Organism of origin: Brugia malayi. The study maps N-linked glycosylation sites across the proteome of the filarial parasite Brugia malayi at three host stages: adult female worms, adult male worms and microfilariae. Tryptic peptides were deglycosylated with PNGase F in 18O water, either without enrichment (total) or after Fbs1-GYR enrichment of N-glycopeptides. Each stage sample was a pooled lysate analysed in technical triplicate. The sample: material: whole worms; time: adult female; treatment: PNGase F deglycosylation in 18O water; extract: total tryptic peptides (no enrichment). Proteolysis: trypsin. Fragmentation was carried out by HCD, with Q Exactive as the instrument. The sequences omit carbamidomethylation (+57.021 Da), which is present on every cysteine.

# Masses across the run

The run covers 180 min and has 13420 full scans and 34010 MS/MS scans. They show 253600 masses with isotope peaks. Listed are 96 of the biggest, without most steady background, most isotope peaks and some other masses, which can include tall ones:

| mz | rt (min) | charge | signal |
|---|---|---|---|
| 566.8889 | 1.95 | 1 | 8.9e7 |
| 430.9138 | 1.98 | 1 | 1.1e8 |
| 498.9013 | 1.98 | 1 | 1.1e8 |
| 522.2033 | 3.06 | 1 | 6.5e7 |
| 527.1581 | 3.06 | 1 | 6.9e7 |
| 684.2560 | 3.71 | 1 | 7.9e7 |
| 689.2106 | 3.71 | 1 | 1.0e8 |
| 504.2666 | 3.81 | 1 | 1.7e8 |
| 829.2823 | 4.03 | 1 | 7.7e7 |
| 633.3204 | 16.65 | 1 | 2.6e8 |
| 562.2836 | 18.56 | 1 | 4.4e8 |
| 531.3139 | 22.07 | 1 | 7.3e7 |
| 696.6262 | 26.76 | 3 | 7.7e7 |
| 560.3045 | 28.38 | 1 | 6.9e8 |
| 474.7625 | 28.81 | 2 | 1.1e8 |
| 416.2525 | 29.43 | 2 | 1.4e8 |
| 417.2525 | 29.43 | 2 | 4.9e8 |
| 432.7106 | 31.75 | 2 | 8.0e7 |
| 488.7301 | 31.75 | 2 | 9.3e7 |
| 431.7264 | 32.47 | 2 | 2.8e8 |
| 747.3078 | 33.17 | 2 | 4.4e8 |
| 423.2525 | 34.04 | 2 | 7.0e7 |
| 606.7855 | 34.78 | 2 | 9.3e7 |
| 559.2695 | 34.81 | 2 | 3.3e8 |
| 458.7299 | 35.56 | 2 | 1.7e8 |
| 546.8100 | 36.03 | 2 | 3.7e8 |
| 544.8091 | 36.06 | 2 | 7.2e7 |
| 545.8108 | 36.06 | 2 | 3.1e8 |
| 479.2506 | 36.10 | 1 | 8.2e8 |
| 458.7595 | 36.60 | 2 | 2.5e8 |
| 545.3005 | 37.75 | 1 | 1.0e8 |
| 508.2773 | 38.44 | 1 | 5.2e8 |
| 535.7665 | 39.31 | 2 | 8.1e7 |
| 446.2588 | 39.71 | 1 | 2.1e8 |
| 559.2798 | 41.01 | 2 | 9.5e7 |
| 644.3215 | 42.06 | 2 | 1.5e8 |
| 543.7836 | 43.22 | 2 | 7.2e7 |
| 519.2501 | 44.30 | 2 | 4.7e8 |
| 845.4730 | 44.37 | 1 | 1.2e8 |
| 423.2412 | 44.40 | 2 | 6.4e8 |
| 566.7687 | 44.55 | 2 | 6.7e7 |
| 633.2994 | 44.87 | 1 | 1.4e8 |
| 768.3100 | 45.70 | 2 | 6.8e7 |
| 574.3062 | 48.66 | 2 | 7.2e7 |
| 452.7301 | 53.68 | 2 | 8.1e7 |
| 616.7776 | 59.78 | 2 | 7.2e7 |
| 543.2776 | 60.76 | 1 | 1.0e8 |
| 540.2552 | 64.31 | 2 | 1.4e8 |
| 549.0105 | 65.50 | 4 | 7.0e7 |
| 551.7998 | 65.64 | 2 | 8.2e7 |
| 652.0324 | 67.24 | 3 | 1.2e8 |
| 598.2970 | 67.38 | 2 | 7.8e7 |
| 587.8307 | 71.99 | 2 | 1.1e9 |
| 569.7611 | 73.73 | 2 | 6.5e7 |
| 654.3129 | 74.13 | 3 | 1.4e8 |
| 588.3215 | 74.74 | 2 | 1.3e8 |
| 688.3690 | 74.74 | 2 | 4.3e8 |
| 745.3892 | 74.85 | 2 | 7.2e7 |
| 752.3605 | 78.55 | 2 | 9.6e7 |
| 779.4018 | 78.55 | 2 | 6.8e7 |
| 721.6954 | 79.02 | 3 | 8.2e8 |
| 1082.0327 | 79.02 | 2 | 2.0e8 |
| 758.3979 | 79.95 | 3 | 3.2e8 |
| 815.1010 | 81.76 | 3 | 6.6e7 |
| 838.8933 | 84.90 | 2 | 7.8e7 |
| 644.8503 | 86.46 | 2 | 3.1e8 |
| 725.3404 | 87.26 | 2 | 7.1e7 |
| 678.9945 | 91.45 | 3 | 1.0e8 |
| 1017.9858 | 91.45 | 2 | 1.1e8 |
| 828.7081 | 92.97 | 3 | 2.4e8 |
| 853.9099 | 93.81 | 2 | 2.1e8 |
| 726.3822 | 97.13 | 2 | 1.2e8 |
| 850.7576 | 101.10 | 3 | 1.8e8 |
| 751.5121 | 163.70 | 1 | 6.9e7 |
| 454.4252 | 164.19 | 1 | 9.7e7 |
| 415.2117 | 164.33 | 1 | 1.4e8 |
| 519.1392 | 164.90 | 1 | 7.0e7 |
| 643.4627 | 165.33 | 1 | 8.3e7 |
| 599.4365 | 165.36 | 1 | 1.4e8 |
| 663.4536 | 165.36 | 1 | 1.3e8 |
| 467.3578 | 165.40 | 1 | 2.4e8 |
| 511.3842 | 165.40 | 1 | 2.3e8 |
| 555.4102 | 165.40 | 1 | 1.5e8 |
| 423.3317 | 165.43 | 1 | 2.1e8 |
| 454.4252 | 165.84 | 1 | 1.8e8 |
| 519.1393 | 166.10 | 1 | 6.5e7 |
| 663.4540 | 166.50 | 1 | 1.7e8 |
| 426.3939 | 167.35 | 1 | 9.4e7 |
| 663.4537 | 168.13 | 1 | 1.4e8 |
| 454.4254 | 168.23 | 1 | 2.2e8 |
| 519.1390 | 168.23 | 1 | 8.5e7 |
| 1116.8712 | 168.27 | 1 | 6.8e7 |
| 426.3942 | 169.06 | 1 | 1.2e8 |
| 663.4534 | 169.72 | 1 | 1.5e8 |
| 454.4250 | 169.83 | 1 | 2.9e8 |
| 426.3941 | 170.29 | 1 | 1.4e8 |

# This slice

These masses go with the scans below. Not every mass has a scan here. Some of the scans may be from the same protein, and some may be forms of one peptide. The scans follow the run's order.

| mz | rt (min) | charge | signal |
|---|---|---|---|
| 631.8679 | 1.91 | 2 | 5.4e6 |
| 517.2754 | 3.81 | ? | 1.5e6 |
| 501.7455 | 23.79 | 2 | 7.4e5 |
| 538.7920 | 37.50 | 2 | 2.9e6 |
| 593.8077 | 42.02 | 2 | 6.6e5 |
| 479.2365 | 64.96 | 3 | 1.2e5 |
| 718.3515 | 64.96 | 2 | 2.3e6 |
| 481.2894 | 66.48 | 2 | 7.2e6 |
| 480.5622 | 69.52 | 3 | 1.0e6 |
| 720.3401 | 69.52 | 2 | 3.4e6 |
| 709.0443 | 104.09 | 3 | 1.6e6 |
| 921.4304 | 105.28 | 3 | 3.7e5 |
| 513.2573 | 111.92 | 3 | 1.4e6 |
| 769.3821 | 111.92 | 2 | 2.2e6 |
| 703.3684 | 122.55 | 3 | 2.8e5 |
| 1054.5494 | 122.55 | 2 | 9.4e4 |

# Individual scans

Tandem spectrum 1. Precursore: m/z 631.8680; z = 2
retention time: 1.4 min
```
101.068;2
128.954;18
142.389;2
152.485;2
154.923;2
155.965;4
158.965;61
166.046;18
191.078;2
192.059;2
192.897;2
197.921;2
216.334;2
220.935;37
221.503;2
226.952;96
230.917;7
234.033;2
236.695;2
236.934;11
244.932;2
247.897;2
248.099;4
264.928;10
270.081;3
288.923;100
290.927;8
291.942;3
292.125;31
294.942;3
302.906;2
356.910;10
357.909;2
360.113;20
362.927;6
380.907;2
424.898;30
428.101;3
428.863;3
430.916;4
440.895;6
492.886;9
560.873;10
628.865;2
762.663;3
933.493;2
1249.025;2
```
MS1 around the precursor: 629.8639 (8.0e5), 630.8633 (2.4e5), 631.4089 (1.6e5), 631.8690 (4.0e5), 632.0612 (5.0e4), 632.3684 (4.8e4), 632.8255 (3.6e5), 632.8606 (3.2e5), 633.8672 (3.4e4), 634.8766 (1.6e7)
Ion assignments: none made
Candidate: none found

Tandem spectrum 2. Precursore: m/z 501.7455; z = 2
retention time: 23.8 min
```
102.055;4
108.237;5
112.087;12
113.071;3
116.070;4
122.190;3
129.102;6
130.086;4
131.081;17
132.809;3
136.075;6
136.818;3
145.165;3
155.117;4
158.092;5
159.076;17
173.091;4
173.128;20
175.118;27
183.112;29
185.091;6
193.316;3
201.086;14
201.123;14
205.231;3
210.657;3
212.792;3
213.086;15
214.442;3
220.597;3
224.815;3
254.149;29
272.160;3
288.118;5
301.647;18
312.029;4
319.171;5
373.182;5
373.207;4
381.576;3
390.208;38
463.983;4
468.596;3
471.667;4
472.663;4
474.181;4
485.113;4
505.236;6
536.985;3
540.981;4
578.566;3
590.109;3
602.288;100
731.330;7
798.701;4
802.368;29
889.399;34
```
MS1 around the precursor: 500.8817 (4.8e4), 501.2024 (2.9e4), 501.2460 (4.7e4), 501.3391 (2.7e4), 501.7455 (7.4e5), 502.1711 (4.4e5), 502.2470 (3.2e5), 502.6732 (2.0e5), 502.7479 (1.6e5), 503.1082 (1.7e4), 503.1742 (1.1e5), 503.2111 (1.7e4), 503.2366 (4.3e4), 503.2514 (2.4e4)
Ion assignments:
  175.118 y1
  319.171 y3
  390.208 y4
  505.236 y5
  602.288 y6
  301.647 y6²⁺
  731.330 y7
  802.368 y8
  889.399 y9
  201.123 b2
  272.160 b3
  158.092 y1-NH3
  373.182 y4-NH3
  183.112 b2-H2O
  254.149 b3-H2O
  173.128 a2
  131.081 internal-SA-CO
  159.076 internal-SA
  173.091 internal-AE-CO
  185.091 internal-PD-CO
  201.086 internal-AE
  213.086 internal-PD
  288.118 internal-SAE
  102.055 imm. E
  112.087 imm. R-NH3
Candidate: ISAEPDASGR
Probability correct: 99%
Protein: BMA-HSR-9, isoform c (Bma-hsr-9, A0A1P6C612)

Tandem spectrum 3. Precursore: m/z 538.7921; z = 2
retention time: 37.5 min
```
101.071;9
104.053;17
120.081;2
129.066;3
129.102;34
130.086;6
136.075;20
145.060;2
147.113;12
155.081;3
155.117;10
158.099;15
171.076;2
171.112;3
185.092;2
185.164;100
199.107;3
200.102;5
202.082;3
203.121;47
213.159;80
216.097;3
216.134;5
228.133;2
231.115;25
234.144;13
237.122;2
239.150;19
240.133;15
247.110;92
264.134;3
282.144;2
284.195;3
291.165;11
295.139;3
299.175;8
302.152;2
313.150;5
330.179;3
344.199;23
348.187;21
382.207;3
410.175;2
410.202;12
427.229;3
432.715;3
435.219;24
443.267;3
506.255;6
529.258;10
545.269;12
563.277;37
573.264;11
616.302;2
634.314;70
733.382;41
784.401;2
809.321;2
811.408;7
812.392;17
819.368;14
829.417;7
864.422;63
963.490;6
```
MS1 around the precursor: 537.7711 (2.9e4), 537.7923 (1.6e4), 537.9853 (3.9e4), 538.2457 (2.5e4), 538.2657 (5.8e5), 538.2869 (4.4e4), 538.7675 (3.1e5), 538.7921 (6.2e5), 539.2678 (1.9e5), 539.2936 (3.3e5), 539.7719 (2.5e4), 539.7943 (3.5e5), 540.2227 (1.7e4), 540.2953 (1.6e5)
Ion assignments:
  147.113 y1
  234.144 y2
  291.165 y3
  348.187 y4
  435.219 y5
  506.255 y6
  563.277 y7
  282.144 y7²⁺
  634.314 y8
  733.382 y9
  864.422 y10
  432.715 y10²⁺
  963.490 y11
  213.159 b2
  344.199 b3
  443.267 b4
  129.102 y1-H2O
  130.086 y1-NH3
  216.134 y2-H2O
  330.179 y4-H2O
  545.269 y7-H2O
  616.302 y8-H2O
  185.164 a2
  101.071 internal-AG-CO
  129.066 internal-AG
  145.060 internal-SG
  171.112 internal-VA
  200.102 internal-AGA
  202.082 internal-SGG
  203.121 internal-VM-CO
  216.097 internal-GAS
  228.133 internal-VAG
  231.115 internal-VM
  302.152 internal-MVA
  104.053 imm. M
Candidate: IVMVAGASGGSK
Probability correct: 99%
Protein: Gamma-glutamyl transpeptidase (O97392)

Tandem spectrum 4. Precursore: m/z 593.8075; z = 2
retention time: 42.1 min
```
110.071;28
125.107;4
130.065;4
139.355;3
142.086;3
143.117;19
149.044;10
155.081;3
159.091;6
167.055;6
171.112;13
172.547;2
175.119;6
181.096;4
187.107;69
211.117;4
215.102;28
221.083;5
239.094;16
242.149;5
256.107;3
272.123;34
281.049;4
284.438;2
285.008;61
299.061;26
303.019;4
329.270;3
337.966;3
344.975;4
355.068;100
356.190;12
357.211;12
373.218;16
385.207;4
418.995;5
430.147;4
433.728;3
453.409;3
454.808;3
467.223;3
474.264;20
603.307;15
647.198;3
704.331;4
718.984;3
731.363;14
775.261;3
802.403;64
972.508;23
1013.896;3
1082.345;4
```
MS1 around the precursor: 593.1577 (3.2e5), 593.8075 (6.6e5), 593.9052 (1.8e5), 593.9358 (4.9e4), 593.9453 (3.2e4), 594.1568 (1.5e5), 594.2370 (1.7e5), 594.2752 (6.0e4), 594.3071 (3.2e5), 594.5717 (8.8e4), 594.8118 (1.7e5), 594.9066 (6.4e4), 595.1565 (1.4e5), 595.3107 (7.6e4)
Ion assignments:
  175.119 y1
  373.218 y3
  474.264 y4
  603.307 y5
  731.363 y6
  802.403 y7
  972.508 y9
  215.102 b2
  272.123 b3
  385.207 b4
  356.190 y3-NH3
  187.107 a2
  357.211 a4
  143.117 internal-GI-CO
  171.112 internal-GI
  242.149 internal-GIA
Candidate: DVGIAQETPTR
Probability correct: 99%
Protein: BMA-HSR-9, isoform c (Bma-hsr-9, A0A1P6C612)

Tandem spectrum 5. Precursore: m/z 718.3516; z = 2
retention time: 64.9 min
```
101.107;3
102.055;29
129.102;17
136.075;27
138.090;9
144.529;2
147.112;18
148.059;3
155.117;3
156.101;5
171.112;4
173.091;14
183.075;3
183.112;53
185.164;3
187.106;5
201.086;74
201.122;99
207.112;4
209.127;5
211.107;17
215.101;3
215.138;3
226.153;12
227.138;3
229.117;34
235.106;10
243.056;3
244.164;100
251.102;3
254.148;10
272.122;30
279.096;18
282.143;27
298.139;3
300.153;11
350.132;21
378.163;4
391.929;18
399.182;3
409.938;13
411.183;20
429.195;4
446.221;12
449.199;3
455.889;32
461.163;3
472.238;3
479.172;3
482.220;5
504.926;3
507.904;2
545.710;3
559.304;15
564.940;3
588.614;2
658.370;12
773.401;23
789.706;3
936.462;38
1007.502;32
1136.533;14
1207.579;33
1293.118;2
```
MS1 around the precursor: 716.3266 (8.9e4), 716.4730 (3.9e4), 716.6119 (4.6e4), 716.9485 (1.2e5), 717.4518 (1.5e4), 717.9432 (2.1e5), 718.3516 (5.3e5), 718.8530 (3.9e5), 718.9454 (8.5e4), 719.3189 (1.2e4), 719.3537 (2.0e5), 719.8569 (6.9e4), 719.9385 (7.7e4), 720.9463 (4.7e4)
Ion assignments:
  147.112 y1
  244.164 y2
  446.221 y4
  559.304 y5
  658.370 y6
  773.401 y7
  936.462 y8
  1007.502 y9
  1136.533 y10
  1207.579 y11
  229.117 b2
  300.153 b3
  429.195 b4
  129.102 y1-H2O
  226.153 y2-H2O
  227.138 y2-NH3
  211.107 b2-H2O
  282.143 b3-H2O
  411.183 b4-H2O
  482.220 b5-H2O
  102.055 a1
  201.122 a2
  171.112 internal-VA
  173.091 internal-AE-CO
  183.075 internal-AE-H2O
  187.106 internal-DV-CO
  201.086 internal-AE
  207.112 internal-AY-CO
  215.101 internal-DV
  235.106 internal-AY
  251.102 internal-YD-CO
  272.122 internal-AEA
  279.096 internal-YD
  350.132 internal-AYD
  378.163 internal-YDV
  449.199 internal-AYDV
  479.172 internal-EAYD
  101.107 imm. K
  136.075 imm. Y
Candidate: EVAEAYDVLSDPK
Probability correct: 99%
Protein: DnaJ homolog subfamily B member 13 (Bma-dnj-13, A0A0J9XYB9)

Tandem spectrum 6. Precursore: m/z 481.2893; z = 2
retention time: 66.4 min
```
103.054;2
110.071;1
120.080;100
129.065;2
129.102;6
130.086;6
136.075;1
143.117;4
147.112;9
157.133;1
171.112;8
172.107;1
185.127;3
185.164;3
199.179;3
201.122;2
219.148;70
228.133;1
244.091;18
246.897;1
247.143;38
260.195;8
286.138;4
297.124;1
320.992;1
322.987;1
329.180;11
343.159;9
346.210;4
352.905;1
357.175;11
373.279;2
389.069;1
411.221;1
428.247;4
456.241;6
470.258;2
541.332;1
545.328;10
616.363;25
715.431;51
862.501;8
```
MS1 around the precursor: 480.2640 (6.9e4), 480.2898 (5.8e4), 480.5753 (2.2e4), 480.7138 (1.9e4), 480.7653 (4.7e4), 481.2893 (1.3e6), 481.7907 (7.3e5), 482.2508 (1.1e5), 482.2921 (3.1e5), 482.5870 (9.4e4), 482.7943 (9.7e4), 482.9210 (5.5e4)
Ion assignments:
  147.112 y1
  260.195 y2
  373.279 y3
  545.328 y5
  616.363 y6
  715.431 y7
  862.501 y8
  247.143 b2
  346.210 b3
  129.102 y1-H2O
  130.086 y1-NH3
  219.148 a2
  129.065 internal-AG
  143.117 internal-VA-CO
  171.112 internal-VA
  228.133 internal-VAG
  244.091 internal-AGD
  286.138 internal-GDI
  343.159 internal-VAGD
  357.175 internal-AGDI
  120.080 imm. F
Candidate: VFVAGDIIK
Probability correct: 99%
Protein: Gamma-glutamyl transpeptidase (O97392)

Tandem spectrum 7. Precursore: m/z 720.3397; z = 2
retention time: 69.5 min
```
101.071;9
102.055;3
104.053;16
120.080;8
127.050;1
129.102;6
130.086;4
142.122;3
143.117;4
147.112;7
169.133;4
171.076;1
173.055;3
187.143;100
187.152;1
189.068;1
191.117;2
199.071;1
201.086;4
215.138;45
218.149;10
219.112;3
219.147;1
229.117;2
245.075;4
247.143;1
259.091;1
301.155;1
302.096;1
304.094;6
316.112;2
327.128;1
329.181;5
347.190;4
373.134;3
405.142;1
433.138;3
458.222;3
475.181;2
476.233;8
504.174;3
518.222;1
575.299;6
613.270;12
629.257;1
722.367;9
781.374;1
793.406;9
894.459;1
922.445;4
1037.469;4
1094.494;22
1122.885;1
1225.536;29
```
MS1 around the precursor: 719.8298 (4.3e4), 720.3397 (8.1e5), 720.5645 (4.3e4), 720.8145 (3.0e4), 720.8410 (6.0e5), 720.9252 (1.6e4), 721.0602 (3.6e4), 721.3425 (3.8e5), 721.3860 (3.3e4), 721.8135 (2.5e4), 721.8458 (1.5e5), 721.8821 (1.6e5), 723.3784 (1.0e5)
Ion assignments:
  147.112 y1
  218.149 y2
  347.190 y3
  476.233 y4
  575.299 y5
  722.367 y6
  793.406 y7
  922.445 y8
  1037.469 y9
  1094.494 y10
  1225.536 y11
  613.270 y11²⁺
  215.138 b2
  518.222 b5
  129.102 y1-H2O
  130.086 y1-NH3
  329.181 y3-H2O
  458.222 y4-H2O
  629.257 b6-H2O
  187.143 a2
  173.055 internal-GD
  189.068 internal-MG
  191.117 internal-AF-CO
  201.086 internal-EA
  219.112 internal-AF
  219.147 internal-FV-CO
  229.117 internal-VE
  245.075 internal-DE
  247.143 internal-FV
  259.091 internal-EE
  302.096 internal-GDE
  304.094 internal-MGD
  316.112 internal-DEA
  373.134 internal-GDEA
  433.138 internal-MGDE
  102.055 imm. E
  104.053 imm. M
  120.080 imm. F
Candidate: TLMGDEAFVEEAK
Probability correct: 99%
Protein: Gamma-glutamyl transpeptidase (O97392)

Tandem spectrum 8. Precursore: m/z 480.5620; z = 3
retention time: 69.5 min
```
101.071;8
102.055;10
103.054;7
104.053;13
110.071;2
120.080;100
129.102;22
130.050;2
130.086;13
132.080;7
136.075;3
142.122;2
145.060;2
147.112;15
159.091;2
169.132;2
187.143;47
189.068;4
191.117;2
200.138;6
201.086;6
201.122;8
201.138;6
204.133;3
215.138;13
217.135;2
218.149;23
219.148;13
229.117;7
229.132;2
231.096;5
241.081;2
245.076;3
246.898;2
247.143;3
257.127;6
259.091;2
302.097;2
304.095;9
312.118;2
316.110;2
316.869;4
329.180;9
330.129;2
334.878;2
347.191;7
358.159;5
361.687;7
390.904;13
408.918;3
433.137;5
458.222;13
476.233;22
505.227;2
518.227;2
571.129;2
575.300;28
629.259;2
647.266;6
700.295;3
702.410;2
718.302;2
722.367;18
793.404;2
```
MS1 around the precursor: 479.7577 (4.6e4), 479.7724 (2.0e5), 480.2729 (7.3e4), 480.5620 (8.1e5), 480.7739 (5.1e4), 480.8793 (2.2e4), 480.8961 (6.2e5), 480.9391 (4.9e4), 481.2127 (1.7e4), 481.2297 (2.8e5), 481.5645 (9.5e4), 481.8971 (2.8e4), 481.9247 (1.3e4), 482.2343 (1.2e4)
Same neutral mass as scan 7, in a different charge state and at about the same time. Shared peaks include that scan's b5, y1, y2, y3, y4, y5, y6 and y7.
Ion assignments:
  147.112 y1
  218.149 y2
  347.191 y3
  476.233 y4
  575.300 y5
  722.367 y6
  361.687 y6²⁺
  793.404 y7
  215.138 b2
  518.227 b5
  647.266 b6
  718.302 b7
  129.102 y1-H2O
  130.086 y1-NH3
  200.138 y2-H2O
  201.122 y2-NH3
  329.180 y3-H2O
  458.222 y4-H2O
  629.259 b6-H2O
  700.295 b7-H2O
  187.143 a2
  189.068 internal-MG
  201.086 internal-EA
  219.148 internal-FV-CO
  229.117 internal-VE
  231.096 internal-EE-CO
  241.081 internal-EE-H2O
  245.076 internal-DE
  247.143 internal-FV
  259.091 internal-EE
  302.097 internal-GDE
  304.095 internal-MGD
  312.118 internal-EEA-H2O
  316.110 internal-DEA
  330.129 internal-EEA
  358.159 internal-VEE
  433.137 internal-MGDE
  505.227 internal-FVEE
  102.055 imm. E
  104.053 imm. M
  120.080 imm. F
Candidate: TLMGDEAFVEEAK
Probability correct: 99%
Protein: Gamma-glutamyl transpeptidase (O97392)

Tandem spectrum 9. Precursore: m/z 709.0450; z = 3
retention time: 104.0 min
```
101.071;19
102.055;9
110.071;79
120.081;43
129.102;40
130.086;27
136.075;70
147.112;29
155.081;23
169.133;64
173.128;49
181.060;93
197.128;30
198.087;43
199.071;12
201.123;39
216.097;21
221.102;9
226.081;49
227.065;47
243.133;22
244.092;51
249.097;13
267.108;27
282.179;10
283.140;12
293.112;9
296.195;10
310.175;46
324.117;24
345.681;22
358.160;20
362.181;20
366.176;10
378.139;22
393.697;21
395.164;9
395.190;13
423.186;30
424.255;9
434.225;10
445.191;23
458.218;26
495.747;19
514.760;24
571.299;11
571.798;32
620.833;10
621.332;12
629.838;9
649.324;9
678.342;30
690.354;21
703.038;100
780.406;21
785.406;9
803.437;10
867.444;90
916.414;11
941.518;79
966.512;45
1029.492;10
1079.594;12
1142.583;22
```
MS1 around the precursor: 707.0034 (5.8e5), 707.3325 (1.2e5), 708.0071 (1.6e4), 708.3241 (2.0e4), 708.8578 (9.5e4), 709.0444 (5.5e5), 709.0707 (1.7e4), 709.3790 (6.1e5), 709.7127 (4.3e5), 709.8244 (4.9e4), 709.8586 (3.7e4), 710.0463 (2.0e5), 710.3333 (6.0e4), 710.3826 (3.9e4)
Ion assignments:
  147.112 y1
  310.175 y2
  780.406 y6
  867.444 y7
  434.225 y7²⁺
  966.512 y8
  1079.594 y9
  941.518 y16²⁺
  244.092 b2
  629.838 b11²⁺
  129.102 y1-H2O
  130.086 y1-NH3
  226.081 b2-H2O
  227.065 b2-NH3
  324.117 b3-NH3
  423.186 b4-NH3
  649.324 b6-H2O
  393.697 b7-H2O²⁺
  916.414 b8-NH3
  458.218 b8-H2O²⁺
  1029.492 b9-NH3
  514.760 b9-H2O²⁺
  1142.583 b10-NH3
  571.299 b10-H2O²⁺
  571.798 b10-NH3²⁺
  620.833 b11-H2O²⁺
  621.332 b11-NH3²⁺
  101.071 a1
  216.097 a2
  703.038 precursor-H2O³⁺
  169.133 internal-PV-CO
  173.128 internal-SL-CO
  197.128 internal-PV
  201.123 internal-SL
  243.133 internal-EL
  249.097 internal-HE-H2O
  267.108 internal-HE
  296.195 internal-PVV
  358.160 internal-LED
  395.164 internal-QHE
  424.255 internal-PVVQ
  445.191 internal-SLED
  690.354 internal-PVVQHE
  102.055 imm. E
  110.071 imm. H
  136.075 imm. Y
Candidate: QDPVVQHELLVSLEDIYK
Probability correct: 90%
Protein: DnaJ homolog subfamily B member 13 (Bma-dnj-13, A0A0J9XYB9)

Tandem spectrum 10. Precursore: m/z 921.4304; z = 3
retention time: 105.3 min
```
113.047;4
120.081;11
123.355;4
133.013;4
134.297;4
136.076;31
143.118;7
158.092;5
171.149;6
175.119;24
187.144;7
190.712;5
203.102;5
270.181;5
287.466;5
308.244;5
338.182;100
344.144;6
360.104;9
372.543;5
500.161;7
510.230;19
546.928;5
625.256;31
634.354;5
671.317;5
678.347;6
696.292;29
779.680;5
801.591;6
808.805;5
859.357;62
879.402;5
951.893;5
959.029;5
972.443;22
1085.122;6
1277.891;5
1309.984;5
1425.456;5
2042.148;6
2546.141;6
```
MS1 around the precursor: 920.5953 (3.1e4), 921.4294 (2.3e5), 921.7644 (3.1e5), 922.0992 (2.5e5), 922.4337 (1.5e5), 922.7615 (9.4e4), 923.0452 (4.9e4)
Ion assignments:
  175.119 y1
  338.182 y2
  510.230 y4
  625.256 y5
  696.292 y6
  859.357 y7
  972.443 y8
  203.102 b2
  158.092 y1-NH3
  270.181 internal-GIV
  344.144 internal-VDE
  360.104 internal-DED
  120.081 imm. F
  136.076 imm. Y
Candidate: TTGFEGIAQGIVVDEDGTIYAN(+0.98)GDYR
Probability correct: 90%
Protein: Gamma-glutamyl transpeptidase (O97392)

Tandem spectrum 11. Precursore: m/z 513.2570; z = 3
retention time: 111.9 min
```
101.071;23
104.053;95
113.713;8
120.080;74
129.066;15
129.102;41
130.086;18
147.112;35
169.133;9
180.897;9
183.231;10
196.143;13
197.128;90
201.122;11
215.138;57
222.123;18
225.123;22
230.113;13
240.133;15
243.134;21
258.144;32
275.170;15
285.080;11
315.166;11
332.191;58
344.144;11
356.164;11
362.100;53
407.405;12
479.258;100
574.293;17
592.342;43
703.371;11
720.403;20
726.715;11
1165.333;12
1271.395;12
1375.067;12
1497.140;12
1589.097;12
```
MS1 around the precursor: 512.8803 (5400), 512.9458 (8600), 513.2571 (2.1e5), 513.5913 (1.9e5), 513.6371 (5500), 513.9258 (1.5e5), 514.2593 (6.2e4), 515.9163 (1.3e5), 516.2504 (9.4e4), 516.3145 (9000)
Ion assignments:
  147.112 y1
  275.170 y2
  332.191 y3
  479.258 y4
  240.133 y4²⁺
  592.342 y5
  720.403 y6
  243.134 b2
  129.102 y1-H2O
  130.086 y1-NH3
  258.144 y2-NH3
  315.166 y3-NH3
  703.371 y6-NH3
  225.123 b2-H2O
  356.164 b3-H2O
  215.138 a2
  230.113 internal-TQ
  344.144 internal-DDL
  362.100 internal-MDD
  101.071 imm. Q
  104.053 imm. M
  120.080 imm. F
Candidate: ELMDDLTQIFGQK
Probability correct: 99%
Protein: Gamma-glutamyl transpeptidase (O97392)

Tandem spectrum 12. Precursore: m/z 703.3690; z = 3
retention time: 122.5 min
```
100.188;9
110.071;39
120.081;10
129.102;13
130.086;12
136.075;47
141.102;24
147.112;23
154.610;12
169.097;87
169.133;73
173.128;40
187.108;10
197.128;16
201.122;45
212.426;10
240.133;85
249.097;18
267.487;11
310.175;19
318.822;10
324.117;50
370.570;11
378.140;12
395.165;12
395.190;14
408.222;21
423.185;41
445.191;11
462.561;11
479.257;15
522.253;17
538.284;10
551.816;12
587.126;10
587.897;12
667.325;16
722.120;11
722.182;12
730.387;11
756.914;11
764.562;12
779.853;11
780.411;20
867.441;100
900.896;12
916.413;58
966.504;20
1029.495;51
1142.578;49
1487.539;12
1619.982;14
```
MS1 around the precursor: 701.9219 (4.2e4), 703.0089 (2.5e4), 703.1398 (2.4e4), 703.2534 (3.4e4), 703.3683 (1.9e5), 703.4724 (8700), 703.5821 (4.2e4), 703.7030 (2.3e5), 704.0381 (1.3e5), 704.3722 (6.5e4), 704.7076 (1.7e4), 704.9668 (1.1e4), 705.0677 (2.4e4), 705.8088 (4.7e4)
Against scan 9, the neutral mass is about 17.03 Da lighter. Shared peaks include that scan's y1, y2, y6, y7 and y8.
Ion assignments:
  147.112 y1
  310.175 y2
  538.284 y4
  667.325 y5
  780.411 y6
  867.441 y7
  966.504 y8
  324.117 b3
  423.185 b4
  522.253 b5
  916.413 b8
  1029.495 b9
  1142.578 b10
  129.102 y1-H2O
  130.086 y1-NH3
  395.190 a4
  169.097 internal-VS-H2O
  169.133 internal-PV-CO
  173.128 internal-SL-CO
  187.108 internal-VS
  197.128 internal-PV
  201.122 internal-SL
  395.165 internal-QHE
  445.191 internal-SLED
  110.071 imm. H
  136.075 imm. Y
Candidate: (-17.03)-QDPVVQHELLVSLEDIYK
Probability correct: 99%
Protein: DnaJ homolog subfamily B member 13 (Bma-dnj-13, A0A0J9XYB9)

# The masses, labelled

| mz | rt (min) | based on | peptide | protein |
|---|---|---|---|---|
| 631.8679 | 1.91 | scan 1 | not assigned | - |
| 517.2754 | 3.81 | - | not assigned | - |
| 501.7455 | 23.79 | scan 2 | ISAEPDASGR | Bma-hsr-9 |
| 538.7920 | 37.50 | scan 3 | IVMVAGASGGSK | Gamma-glutamyl transpeptidase (O97392) |
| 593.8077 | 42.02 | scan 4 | DVGIAQETPTR | Bma-hsr-9 |
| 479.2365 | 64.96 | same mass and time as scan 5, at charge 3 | EVAEAYDVLSDPK | Bma-dnj-13 |
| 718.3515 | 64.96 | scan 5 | EVAEAYDVLSDPK | Bma-dnj-13 |
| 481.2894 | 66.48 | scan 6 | VFVAGDIIK | Gamma-glutamyl transpeptidase (O97392) |
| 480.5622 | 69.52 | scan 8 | TLMGDEAFVEEAK | Gamma-glutamyl transpeptidase (O97392) |
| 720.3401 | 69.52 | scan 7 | TLMGDEAFVEEAK | Gamma-glutamyl transpeptidase (O97392) |
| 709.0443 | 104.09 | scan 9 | QDPVVQHELLVSLEDIYK | Bma-dnj-13 |
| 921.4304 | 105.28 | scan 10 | TTGFEGIAQGIVVDEDGTIYAN(+0.98)GDYR | Gamma-glutamyl transpeptidase (O97392) |
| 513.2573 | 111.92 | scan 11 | ELMDDLTQIFGQK | Gamma-glutamyl transpeptidase (O97392) |
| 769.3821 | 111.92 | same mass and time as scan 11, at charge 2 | ELMDDLTQIFGQK | Gamma-glutamyl transpeptidase (O97392) |
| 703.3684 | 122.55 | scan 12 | (-17.03)-QDPVVQHELLVSLEDIYK | Bma-dnj-13 |
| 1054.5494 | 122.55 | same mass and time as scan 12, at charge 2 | (-17.03)-QDPVVQHELLVSLEDIYK | Bma-dnj-13 |

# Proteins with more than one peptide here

- Scans 2 and 4: 2 peptides of BMA-HSR-9, isoform c (Bma-hsr-9, A0A1P6C612). These scans cover residues 264-274 and 628-637 of its 1052 residues.
- Scans 3, 6, 7, 8, 10 and 11: 5 peptides of Gamma-glutamyl transpeptidase (O97392). These scans cover residues 213-221, 344-356, 482-493, 539-551 and 555-580 of its 590 residues.
- Scans 5, 9 and 12: 2 peptides of DnaJ homolog subfamily B member 13 (Bma-dnj-13, A0A0J9XYB9). These scans cover residues 47-59 and 153-170 of its 333 residues.